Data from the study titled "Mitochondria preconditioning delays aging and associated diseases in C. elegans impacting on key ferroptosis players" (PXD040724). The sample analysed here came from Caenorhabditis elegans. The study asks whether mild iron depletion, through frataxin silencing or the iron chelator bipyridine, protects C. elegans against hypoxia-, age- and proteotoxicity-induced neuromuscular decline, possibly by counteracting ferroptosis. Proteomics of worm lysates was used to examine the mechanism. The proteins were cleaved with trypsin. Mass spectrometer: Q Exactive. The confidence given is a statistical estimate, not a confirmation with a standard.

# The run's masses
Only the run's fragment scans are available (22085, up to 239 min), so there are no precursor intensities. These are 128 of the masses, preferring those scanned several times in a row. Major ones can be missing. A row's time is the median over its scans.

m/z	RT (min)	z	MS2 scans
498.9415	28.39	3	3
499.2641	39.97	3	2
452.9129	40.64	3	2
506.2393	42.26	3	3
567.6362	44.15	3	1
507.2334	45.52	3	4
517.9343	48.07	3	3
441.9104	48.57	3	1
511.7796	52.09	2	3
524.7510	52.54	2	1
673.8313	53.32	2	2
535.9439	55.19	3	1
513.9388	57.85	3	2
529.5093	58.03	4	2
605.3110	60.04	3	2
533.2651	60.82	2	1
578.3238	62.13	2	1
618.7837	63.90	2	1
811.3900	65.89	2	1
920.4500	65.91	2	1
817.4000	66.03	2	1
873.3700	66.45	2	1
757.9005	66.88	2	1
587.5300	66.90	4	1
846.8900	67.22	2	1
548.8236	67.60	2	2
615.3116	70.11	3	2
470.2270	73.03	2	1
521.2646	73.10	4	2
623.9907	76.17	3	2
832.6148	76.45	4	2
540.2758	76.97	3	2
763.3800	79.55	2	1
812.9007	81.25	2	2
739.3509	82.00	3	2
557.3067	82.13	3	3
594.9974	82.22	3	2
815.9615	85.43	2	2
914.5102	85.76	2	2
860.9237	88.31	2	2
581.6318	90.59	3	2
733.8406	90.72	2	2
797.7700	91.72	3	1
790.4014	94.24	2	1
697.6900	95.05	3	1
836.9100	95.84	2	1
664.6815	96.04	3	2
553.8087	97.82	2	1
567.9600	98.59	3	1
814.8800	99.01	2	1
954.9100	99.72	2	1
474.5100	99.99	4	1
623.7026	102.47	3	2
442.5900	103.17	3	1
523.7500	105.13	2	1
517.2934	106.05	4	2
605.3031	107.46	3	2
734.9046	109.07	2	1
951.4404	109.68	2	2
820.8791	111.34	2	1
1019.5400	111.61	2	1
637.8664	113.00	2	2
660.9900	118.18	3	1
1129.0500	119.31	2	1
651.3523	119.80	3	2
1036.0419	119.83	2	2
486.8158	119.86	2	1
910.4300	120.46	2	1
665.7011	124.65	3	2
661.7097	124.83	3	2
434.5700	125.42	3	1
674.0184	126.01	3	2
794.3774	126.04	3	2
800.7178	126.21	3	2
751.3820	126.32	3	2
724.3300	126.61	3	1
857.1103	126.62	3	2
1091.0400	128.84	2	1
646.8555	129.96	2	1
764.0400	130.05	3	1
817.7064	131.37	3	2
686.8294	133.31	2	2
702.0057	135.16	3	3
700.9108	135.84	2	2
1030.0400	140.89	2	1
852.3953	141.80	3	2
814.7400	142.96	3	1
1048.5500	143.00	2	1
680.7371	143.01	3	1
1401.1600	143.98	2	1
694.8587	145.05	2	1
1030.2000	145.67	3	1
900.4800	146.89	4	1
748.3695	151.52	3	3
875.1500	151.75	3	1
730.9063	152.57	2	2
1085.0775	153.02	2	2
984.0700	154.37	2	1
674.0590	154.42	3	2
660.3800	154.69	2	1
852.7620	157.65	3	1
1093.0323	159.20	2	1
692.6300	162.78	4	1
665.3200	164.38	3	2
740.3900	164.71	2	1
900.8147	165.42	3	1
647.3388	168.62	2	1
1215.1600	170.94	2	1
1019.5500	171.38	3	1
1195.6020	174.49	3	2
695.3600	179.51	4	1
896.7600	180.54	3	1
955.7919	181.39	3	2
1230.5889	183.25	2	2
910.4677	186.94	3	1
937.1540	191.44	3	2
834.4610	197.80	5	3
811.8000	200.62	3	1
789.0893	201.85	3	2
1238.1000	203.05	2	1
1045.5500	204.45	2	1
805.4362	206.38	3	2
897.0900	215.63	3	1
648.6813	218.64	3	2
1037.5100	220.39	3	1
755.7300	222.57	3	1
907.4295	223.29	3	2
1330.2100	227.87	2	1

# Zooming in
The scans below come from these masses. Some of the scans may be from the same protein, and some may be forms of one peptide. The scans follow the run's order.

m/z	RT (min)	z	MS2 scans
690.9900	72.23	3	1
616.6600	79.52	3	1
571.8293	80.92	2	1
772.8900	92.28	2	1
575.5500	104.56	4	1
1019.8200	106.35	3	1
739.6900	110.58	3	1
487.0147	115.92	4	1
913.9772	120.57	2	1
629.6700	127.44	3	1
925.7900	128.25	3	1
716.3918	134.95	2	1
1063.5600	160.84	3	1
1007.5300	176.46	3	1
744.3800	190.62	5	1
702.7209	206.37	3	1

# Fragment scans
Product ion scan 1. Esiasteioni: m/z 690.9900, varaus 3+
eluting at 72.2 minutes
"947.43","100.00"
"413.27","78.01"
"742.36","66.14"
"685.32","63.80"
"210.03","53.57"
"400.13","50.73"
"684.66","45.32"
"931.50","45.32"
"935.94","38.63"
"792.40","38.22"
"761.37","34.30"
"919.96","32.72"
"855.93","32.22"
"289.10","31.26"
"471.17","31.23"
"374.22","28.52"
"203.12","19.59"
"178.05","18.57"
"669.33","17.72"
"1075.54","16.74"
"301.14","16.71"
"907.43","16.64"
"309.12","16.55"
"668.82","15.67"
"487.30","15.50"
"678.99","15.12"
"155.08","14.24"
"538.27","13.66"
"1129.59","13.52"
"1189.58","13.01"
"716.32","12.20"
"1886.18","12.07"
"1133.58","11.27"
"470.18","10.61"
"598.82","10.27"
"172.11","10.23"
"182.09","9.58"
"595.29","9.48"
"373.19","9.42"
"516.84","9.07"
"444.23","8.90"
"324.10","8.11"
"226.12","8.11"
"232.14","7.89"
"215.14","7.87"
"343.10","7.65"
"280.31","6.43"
Labelled peaks: 232.14: y_2 | 374.22: y_4 | 487.30: y_5 | 761.37: y_7 | 947.43: y_9 | 1075.54: y_10 | 538.27: y_10 2+ | 1189.58: y_11 | 595.29: y_11 2+ | 668.82: y_12 2+ | 742.36: y_13 2+ | 855.93: y_16 2+ | 935.94: y_17 2+ | 182.09: b_2-H2O | 343.10: b_3-NH3 | 400.13: b_4-NH3 | 470.18: b_5-H2O | 471.17: b_5-NH3 | 716.32: b_7-H2O | 172.11: a_2 | 684.66: parent-H2O 3+ | 289.10: AC[Carbamidomethyl]G internal | 669.33: y_12 2+ M+1
Shortlist: {"QAC[Carbamidomethyl]GAVFFNKGENC[Carbamidomethyl]IAAGR picked at isotope +1": "99%"}
Protein: 10-formyltetrahydrofolate dehydrogenase (alh-3, G5ECV9)

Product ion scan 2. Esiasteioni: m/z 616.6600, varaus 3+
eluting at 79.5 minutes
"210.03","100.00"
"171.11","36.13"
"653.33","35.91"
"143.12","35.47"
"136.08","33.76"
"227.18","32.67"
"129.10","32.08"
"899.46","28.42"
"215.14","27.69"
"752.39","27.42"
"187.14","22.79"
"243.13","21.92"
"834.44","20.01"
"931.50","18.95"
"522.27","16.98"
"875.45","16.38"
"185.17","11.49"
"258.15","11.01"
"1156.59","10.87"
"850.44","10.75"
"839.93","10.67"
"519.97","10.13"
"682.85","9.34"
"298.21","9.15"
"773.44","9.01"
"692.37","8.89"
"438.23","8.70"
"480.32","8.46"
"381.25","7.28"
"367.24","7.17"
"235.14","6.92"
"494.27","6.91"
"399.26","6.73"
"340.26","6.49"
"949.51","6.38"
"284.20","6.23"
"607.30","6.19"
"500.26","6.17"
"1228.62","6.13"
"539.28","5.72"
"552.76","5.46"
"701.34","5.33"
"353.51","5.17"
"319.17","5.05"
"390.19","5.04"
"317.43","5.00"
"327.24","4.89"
Labelled peaks: 438.23: y_3 | 539.28: y_4 | 653.33: y_5 | 752.39: y_6 | 899.46: y_7 | 1156.59: y_10 | 682.85: y_12 2+ | 171.11: b_2 | 692.37: b_7 | 850.44: b_9 | 949.51: b_10 | 129.10: y_1-H2O | 258.15: y_2-NH3 | 931.50: b_10-H2O | 143.12: a_2 | 136.08: imm. Y
Shortlist: {"VAEALHAGTVFVNTYQK": "99%"}
Protein: 10-formyltetrahydrofolate dehydrogenase (alh-3, G5ECV9)

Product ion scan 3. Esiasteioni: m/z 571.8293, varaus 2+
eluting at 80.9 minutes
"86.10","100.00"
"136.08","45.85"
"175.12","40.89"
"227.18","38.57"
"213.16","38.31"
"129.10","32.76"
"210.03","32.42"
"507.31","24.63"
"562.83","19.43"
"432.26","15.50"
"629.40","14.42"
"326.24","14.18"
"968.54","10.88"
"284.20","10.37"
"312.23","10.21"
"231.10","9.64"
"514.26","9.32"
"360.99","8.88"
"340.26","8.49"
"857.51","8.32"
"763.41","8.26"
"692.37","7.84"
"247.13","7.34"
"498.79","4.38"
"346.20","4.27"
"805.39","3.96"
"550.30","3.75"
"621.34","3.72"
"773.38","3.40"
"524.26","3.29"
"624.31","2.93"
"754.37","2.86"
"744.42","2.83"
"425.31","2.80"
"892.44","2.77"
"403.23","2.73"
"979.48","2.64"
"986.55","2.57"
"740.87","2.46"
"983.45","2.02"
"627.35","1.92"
Labelled peaks: 175.12: y_1 | 403.23: y_3 | 629.40: y_5 | 744.42: y_6 | 857.51: y_7 | 507.31: y_8 2+ | 514.26: b_4 | 627.35: b_5 | 968.54: b_8 | 498.79: y_8-NH3 2+ | 562.83: parent-H2O 2+ | 227.18: LL internal | 340.26: LLL internal | 86.10: imm. L/I
Shortlist: {"ERIDLLLDR": "99%"}
Protein: Propionyl-CoA carboxylase beta chain, mitochondrial (pccb-1, Q20676)

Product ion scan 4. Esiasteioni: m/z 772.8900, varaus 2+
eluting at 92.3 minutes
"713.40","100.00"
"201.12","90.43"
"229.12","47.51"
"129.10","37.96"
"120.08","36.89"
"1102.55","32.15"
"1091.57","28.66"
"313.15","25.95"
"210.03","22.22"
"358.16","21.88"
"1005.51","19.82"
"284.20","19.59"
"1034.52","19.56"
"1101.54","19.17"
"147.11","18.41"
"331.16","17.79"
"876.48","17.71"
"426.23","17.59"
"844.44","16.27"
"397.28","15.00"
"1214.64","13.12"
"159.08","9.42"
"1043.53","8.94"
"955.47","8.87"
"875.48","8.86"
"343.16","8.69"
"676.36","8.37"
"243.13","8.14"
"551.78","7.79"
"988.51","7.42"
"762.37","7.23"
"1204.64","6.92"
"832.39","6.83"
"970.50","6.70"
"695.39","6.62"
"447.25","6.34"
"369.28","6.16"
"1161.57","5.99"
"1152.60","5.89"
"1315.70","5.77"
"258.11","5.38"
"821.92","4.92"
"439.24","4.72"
Labelled peaks: 147.11: y_1 | 713.40: y_6 | 844.44: y_7 | 1101.54: y_9 | 1214.64: y_10 | 1315.70: y_11 | 159.08: b_2 | 331.16: b_4 | 832.39: b_8 | 129.10: y_1-H2O | 955.47: y_8-NH3 | 313.15: b_4-H2O | 426.23: b_5-H2O | 439.24: PPML internal
Shortlist: {"SAATIEQMPPMLQK": "99%"}
Protein: mRNA-decapping enzyme 1 (dcap-1, Q9N363)

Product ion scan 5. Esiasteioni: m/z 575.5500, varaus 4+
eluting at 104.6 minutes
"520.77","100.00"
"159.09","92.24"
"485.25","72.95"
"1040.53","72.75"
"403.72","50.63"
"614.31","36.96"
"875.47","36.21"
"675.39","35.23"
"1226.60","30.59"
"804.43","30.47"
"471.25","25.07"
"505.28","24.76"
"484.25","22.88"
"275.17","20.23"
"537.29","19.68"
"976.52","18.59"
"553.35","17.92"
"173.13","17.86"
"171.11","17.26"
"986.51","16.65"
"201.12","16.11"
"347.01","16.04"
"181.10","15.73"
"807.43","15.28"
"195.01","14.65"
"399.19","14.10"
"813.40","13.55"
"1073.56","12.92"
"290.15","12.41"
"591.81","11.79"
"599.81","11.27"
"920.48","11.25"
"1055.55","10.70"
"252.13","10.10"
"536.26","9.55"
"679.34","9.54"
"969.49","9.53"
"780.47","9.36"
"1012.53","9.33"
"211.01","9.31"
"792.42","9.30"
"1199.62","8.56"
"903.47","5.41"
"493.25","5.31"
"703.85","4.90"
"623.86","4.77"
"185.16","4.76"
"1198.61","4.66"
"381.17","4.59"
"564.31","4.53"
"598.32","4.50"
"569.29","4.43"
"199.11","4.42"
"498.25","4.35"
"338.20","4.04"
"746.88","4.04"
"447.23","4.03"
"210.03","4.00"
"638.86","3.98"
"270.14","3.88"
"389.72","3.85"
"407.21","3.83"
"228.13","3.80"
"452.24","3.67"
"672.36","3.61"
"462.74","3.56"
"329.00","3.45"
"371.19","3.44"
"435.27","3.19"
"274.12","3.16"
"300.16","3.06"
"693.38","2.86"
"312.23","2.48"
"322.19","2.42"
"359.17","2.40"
Labelled peaks: 275.17: y_3 | 505.28: y_5 | 675.39: y_7 | 338.20: y_7 2+ | 804.43: y_8 | 875.47: y_9 | 976.52: y_10 | 1073.56: y_11 | 537.29: y_11 2+ | 290.15: b_5 2+ | 403.72: b_7 2+ | 969.49: b_8 | 485.25: b_8 2+ | 1040.53: b_9 | 520.77: b_9 2+ | 1226.60: b_10 | 201.12: y_2-NH3 | 1055.55: y_11-H2O | 703.85: b_12-H2O 2+ | 1012.53: a_9 | 1198.61: a_10 | 171.11: VA internal | 181.10: PT-H2O internal | 199.11: PT internal | 228.13: IN internal | 252.13: PTA-H2O internal | 270.14: PTA internal | 300.16: AEV internal | 359.17: AVMG internal | 371.19: AEVA internal | 399.19: PTAE internal | 498.25: PTAEV internal | 569.29: PTAEVA internal | 159.09: imm. W
Shortlist: {"HLRGDINYAWPTAEVAVMGAK": "99%"}
Protein: Propionyl-CoA carboxylase beta chain, mitochondrial (pccb-1, Q20676)

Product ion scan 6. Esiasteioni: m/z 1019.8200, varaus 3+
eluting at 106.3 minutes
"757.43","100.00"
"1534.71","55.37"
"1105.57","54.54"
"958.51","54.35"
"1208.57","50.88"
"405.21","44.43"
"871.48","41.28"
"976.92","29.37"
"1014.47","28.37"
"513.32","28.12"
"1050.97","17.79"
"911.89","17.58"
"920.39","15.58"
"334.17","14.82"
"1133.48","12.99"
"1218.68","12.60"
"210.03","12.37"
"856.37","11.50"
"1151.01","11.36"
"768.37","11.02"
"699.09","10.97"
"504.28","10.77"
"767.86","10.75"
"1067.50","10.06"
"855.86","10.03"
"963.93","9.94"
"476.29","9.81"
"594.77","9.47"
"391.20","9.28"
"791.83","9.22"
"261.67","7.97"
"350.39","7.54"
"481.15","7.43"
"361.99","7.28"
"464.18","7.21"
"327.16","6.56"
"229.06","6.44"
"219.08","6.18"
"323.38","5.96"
Labelled peaks: 513.32: y_5 | 757.43: y_7 | 871.48: y_8 | 958.51: y_9 | 1105.57: y_10 | 1218.68: y_11 | 594.77: b_10 2+ | 855.86: b_14 2+ | 920.39: b_15 2+ | 976.92: b_16 2+ | 1151.01: b_19 2+ | 1208.57: y_21-H2O 2+ | 911.89: b_15-NH3 2+ | 856.37: b_14 2+ M+1
Shortlist: {"NDKEHAVQHEEEYTELFSNPFPAAVR": "90%"}
Protein: Propionyl-CoA carboxylase beta chain, mitochondrial (pccb-1, Q20676)
Probably co-isolated: GYIAVPTQPPASMSEYAAGK (2+), giving 334.17: b_3 | 405.21: b_4 | 504.28: b_5 | 1534.71: y_15

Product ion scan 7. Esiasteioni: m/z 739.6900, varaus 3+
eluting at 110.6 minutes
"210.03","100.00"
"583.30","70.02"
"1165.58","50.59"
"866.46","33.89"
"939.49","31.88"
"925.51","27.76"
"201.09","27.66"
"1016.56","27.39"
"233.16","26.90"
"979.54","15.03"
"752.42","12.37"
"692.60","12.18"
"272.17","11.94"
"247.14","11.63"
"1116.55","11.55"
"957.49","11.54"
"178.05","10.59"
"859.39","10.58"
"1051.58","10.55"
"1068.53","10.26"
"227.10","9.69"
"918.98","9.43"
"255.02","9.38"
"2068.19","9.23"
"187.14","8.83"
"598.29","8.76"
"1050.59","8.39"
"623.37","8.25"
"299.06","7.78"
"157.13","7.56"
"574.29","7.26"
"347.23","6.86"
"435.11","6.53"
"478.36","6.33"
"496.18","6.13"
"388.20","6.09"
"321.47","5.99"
Labelled peaks: 347.23: y_3 | 623.37: y_5 | 752.42: y_6 | 866.46: y_7 | 979.54: y_8 | 1050.59: y_9
Shortlist: {"QSGFGKDMGEEALNEYLVTK picked at isotope +1": "85%"}
Protein: 10-formyltetrahydrofolate dehydrogenase (alh-3, G5ECV9)

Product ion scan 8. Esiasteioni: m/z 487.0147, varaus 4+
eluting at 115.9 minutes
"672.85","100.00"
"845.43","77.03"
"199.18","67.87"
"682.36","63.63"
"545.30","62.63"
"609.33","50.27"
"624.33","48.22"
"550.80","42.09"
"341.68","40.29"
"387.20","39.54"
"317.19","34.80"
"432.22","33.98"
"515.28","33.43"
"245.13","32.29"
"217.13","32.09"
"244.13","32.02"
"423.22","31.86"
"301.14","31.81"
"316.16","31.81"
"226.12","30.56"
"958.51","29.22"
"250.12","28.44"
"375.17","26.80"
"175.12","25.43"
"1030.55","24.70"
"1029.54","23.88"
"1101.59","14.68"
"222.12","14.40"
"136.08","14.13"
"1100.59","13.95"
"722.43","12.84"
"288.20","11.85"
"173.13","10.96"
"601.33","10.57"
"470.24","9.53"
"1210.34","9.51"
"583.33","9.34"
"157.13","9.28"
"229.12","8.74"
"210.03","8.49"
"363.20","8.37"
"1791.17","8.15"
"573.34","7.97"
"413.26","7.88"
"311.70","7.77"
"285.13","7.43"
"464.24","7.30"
Labelled peaks: 175.12: y_1 | 317.19: y_3 | 432.22: y_4 | 545.30: y_5 | 682.36: y_6 | 341.68: y_6 2+ | 845.43: y_7 | 423.22: y_7 2+ | 958.51: y_8 | 1029.54: y_9 | 515.28: y_9 2+ | 1100.59: y_10 | 550.80: y_10 2+ | 624.33: y_11 2+ | 672.85: y_12 2+ | 601.33: b_5 | 583.33: b_5-H2O | 199.18: a_2 | 573.34: a_5 | 217.13: PF-CO internal | 229.12: LD internal | 244.13: DK internal | 245.13: PF internal | 316.16: PFA internal | 375.17: DKM internal | 387.20: PFAA internal | 136.08: imm. Y | 1030.55: y_9 M+1 | 1101.59: y_10 M+1
Shortlist: {"ILDKMPFAAIYHIDAAR": "99%"}
Protein: mRNA-decapping enzyme 1 (dcap-1, Q9N363)

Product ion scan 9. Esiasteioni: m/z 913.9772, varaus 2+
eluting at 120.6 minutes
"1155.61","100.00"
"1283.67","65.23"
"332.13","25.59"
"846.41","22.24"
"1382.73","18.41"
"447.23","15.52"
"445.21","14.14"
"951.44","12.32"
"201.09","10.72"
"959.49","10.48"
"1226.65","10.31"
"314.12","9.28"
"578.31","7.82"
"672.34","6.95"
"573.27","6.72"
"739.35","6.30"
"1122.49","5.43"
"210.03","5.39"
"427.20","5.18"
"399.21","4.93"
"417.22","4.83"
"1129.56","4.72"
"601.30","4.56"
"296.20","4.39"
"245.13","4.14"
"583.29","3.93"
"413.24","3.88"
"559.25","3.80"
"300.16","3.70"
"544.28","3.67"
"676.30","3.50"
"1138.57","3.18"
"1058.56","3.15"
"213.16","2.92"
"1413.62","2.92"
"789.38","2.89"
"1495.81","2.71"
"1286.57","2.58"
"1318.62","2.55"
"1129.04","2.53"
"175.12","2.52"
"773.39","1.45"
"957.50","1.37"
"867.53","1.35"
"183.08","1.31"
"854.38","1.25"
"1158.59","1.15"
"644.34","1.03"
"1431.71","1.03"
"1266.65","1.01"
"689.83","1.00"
Labelled peaks: 175.12: y_1 | 447.23: y_5 | 676.30: y_7 | 789.38: y_8 | 846.41: y_9 | 959.49: y_10 | 1058.56: y_11 | 1155.61: y_12 | 578.31: y_12 2+ | 1226.65: y_13 | 1283.67: y_14 | 1382.73: y_15 | 1495.81: y_16 | 201.09: b_2 | 332.13: b_3 | 445.21: b_4 | 544.28: b_5 | 601.30: b_6 | 672.34: b_7 | 183.08: b_2-H2O | 314.12: b_3-H2O | 427.20: b_4-H2O | 583.29: b_6-H2O | 417.22: a_4 | 644.34: a_7 | 213.16: LV internal | 245.13: ML internal
Shortlist: {"EAMLVGAPVIGLNDSGGAR": "99%"}
Protein: Propionyl-CoA carboxylase beta chain, mitochondrial (pccb-1, Q20676)

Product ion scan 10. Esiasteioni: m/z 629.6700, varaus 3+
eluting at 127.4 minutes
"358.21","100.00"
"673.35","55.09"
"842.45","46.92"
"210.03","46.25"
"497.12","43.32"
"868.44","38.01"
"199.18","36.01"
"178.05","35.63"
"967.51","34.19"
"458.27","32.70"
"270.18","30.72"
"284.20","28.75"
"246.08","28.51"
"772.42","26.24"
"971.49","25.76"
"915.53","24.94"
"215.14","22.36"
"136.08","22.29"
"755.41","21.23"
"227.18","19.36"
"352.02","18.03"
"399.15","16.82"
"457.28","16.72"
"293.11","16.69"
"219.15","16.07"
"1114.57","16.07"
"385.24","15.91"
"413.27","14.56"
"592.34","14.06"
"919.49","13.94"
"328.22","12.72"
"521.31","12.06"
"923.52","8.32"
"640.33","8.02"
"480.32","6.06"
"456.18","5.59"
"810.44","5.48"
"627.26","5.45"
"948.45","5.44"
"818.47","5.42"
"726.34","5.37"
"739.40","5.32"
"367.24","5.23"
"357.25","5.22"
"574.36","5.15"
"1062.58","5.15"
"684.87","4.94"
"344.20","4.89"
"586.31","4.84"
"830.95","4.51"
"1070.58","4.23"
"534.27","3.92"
Labelled peaks: 358.21: y_4 | 457.28: y_5 | 586.31: y_6 | 673.35: y_7 | 772.42: y_8 | 919.49: y_9 | 640.33: b_6 | 739.40: b_7 | 868.44: b_8 | 967.51: b_9 | 1114.57: b_10 | 627.26: PDDAVE internal
Shortlist: {"KLPDDAVEVFVSEVPGGK picked at isotope +1": "99%"}
Protein: 10-formyltetrahydrofolate dehydrogenase (alh-3, G5ECV9)

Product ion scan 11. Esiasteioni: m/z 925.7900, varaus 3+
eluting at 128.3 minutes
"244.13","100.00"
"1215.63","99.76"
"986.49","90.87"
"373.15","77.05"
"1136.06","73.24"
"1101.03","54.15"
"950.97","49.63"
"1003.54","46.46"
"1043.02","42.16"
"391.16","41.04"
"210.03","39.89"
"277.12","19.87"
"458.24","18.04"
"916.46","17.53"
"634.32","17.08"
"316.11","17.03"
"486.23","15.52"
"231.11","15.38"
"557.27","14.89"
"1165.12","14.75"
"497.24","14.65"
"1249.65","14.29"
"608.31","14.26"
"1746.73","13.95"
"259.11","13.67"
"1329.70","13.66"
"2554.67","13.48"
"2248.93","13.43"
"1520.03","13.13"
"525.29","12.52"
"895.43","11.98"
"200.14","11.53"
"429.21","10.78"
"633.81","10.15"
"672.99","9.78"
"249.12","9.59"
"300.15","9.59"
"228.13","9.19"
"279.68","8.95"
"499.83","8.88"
Labelled peaks: -
Shortlist: no reliable match

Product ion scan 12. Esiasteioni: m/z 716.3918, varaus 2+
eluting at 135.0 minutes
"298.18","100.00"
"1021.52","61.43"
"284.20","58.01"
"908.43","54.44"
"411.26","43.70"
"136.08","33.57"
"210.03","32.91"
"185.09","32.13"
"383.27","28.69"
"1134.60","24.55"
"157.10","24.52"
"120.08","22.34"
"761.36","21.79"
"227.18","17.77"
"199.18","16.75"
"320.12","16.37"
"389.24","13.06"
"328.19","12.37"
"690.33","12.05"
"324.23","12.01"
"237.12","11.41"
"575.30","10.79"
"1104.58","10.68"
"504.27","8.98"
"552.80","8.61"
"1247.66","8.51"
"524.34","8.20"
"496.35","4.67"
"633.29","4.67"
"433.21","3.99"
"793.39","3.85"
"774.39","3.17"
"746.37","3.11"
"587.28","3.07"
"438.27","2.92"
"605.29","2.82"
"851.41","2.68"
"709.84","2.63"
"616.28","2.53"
Labelled peaks: 389.24: y_3 | 504.27: y_4 | 575.30: y_5 | 690.33: y_6 | 761.36: y_7 | 908.43: y_8 | 1021.52: y_9 | 1134.60: y_10 | 185.09: b_2 | 298.18: b_3 | 411.26: b_4 | 524.34: b_5 | 157.10: a_2 | 383.27: a_4 | 496.35: a_5 | 199.18: LI-CO internal | 227.18: LI internal | 324.23: PLI internal | 120.08: imm. F
Shortlist: {"SPLIIFADADLEK": "99%"}
Protein: 10-formyltetrahydrofolate dehydrogenase (alh-3, G5ECV9)

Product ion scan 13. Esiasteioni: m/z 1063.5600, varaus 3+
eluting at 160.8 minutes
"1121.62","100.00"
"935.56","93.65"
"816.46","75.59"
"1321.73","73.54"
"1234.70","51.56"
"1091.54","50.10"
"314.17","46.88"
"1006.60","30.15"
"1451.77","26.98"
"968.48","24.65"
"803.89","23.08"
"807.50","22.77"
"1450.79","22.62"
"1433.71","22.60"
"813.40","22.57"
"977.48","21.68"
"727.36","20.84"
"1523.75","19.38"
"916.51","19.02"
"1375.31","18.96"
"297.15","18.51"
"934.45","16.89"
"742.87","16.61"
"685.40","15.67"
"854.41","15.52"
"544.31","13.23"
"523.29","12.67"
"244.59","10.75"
Labelled peaks: 807.50: y_7 | 935.56: y_9 | 1006.60: y_10 | 1121.62: y_11 | 1234.70: y_12 | 1321.73: y_13 | 1450.79: y_14 | 314.17: b_3 | 1523.75: b_13 | 977.48: b_17 2+ | 1091.54: b_19 2+ | 916.51: y_18-NH3 2+ | 803.89: b_14-H2O 2+ | 968.48: b_17-H2O 2+
Shortlist: {"LAELMEEHKEELATLESLDAGAVYTLALK picked at isotope +1": "90%"}
Protein: 10-formyltetrahydrofolate dehydrogenase (alh-3, G5ECV9)

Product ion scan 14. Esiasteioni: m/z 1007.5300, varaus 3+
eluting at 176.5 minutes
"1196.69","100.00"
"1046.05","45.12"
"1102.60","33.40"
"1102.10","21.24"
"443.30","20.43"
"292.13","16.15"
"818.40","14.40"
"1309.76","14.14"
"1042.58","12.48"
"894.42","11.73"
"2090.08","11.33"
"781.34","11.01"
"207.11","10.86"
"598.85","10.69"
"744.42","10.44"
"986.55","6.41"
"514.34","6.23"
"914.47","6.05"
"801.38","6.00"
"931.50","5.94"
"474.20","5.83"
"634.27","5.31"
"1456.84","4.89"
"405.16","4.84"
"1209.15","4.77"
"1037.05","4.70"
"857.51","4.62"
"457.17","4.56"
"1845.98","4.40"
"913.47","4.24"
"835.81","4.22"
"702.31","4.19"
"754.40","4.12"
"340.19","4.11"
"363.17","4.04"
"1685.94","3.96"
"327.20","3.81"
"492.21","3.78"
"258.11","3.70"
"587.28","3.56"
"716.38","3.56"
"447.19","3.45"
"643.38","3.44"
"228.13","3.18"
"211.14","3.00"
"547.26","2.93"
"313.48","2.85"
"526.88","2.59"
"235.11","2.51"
Labelled peaks: 443.30: y_4 | 514.34: y_5 | 643.38: y_6 | 744.42: y_7 | 857.51: y_8 | 986.55: y_9 | 1196.69: y_11 | 598.85: y_11 2+ | 1309.76: y_12 | 1456.84: y_13 | 1685.94: y_15 | 1845.98: y_16 | 2090.08: y_18 | 1102.10: y_19 2+ | 235.11: b_2 | 292.13: b_3 | 363.17: b_4 | 492.21: b_5 | 818.40: b_8 | 931.50: b_9 | 1037.05: y_18-NH3 2+ | 474.20: b_5-H2O | 587.28: b_6-H2O | 702.31: b_7-NH3 | 801.38: b_8-NH3 | 913.47: b_9-H2O | 914.47: b_9-NH3 | 207.11: a_2 | 211.14: LP internal | 228.13: LN internal | 258.11: GAE internal | 327.20: LNV internal | 340.19: PLE internal | 405.16: PFC[Carbamidomethyl] internal | 634.27: PFC[Carbamidomethyl]TQ internal | 1102.60: y_19 2+ M+1
Shortlist: {"SFGAELNVLPFC[Carbamidomethyl]TQFIPLEITEAPAKK": "99%"}
Protein: 10-formyltetrahydrofolate dehydrogenase (alh-3, G5ECV9)

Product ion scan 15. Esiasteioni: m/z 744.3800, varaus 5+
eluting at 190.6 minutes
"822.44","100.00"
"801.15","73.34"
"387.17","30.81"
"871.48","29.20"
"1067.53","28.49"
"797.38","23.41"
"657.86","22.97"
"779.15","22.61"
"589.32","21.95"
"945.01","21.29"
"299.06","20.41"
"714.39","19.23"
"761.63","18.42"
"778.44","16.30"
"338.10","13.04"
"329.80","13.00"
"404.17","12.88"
Labelled peaks: 589.32: y_10 2+ | 657.86: y_11 2+ | 714.39: y_12 2+ | 778.44: y_13 2+ | 871.48: y_15 2+ | 945.01: y_16 2+ | 1067.53: y_28 3+ | 387.17: b_3-H2O
Shortlist: {"EQFISAIAHLMQTDDEFVSQIHQAYVSALNRR": "60%"}
Protein: mRNA-decapping enzyme 1 (dcap-1, Q9N363), if the peptide is right

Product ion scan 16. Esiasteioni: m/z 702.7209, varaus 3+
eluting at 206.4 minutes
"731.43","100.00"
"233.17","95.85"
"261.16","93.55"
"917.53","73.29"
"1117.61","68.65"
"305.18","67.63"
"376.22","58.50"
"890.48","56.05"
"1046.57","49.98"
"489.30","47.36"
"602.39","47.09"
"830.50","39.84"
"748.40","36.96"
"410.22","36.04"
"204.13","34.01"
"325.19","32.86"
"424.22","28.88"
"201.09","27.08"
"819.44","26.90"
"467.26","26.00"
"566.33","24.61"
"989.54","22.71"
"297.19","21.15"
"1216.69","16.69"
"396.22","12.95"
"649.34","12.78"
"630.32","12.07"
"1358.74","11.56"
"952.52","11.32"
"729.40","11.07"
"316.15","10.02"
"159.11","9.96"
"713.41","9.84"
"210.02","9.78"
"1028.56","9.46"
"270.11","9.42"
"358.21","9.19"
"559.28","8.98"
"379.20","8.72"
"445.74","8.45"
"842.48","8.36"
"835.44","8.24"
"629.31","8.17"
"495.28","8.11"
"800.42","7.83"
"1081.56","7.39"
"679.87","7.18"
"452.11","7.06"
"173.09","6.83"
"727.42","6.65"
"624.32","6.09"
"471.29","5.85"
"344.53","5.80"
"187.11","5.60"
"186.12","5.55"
Labelled peaks: 204.13: y_2 | 305.18: y_3 | 376.22: y_4 | 489.30: y_5 | 602.39: y_6 | 731.43: y_7 | 830.50: y_8 | 917.53: y_9 | 1046.57: y_10 | 1117.61: y_11 | 1216.69: y_12 | 1358.74: y_14 | 261.16: b_2 | 424.22: b_3 | 649.34: b_6 | 748.40: b_7 | 819.44: b_8 | 890.48: b_9 | 989.54: b_10 | 186.12: y_2-H2O | 187.11: y_2-NH3 | 358.21: y_4-H2O | 471.29: y_5-H2O | 1028.56: y_10-H2O | 233.17: a_2 | 396.22: a_3 | 173.09: AT internal | 201.09: AE internal | 316.15: ESV internal | 325.19: PAGV internal | 467.26: PAGVAA internal
Shortlist: {"FLYPAGVAAVAESVELIATGK": "99%"}
Protein: 10-formyltetrahydrofolate dehydrogenase (alh-3, G5ECV9)

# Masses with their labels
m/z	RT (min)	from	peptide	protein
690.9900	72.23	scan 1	QAC[Carbamidomethyl]GAVFFNKGENC[Carbamidomethyl]IAAGR picked at isotope +1	alh-3
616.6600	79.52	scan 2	VAEALHAGTVFVNTYQK	alh-3
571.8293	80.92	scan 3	ERIDLLLDR	pccb-1
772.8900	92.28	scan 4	SAATIEQMPPMLQK	dcap-1
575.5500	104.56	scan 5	HLRGDINYAWPTAEVAVMGAK	pccb-1
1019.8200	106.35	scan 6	NDKEHAVQHEEEYTELFSNPFPAAVR	pccb-1
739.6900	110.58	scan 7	QSGFGKDMGEEALNEYLVTK picked at isotope +1	alh-3
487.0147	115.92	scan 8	ILDKMPFAAIYHIDAAR	dcap-1
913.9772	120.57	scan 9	EAMLVGAPVIGLNDSGGAR	pccb-1
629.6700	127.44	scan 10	KLPDDAVEVFVSEVPGGK picked at isotope +1	alh-3
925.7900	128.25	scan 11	unknown	-
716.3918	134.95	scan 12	SPLIIFADADLEK	alh-3
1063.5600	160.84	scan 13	LAELMEEHKEELATLESLDAGAVYTLALK picked at isotope +1	alh-3
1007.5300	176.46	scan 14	SFGAELNVLPFC[Carbamidomethyl]TQFIPLEITEAPAKK	alh-3
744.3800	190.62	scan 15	EQFISAIAHLMQTDDEFVSQIHQAYVSALNRR (uncertain)	dcap-1, if the peptide is right
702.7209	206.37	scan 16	FLYPAGVAAVAESVELIATGK	alh-3

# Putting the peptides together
- Scans 1, 2, 7, 10, 12, 13, 14 and 16: 8 peptides of 10-formyltetrahydrofolate dehydrogenase (alh-3, G5ECV9). These scans cover residues 81-107, 173-193, 262-279, 498-526, 684-696, 700-718, 855-871 and 883-902 of its 908 residues.
- Scans 3, 5, 6 and 9: 4 peptides of Propionyl-CoA carboxylase beta chain, mitochondrial (pccb-1, Q20676). These scans cover residues 66-74, 143-161, 442-462 and 471-496 of its 536 residues.
- Scans 4 and 8: 2 peptides of mRNA-decapping enzyme 1 (dcap-1, Q9N363). These scans cover residues 30-46 and 195-208 of its 332 residues. Scan 15 may belong here too.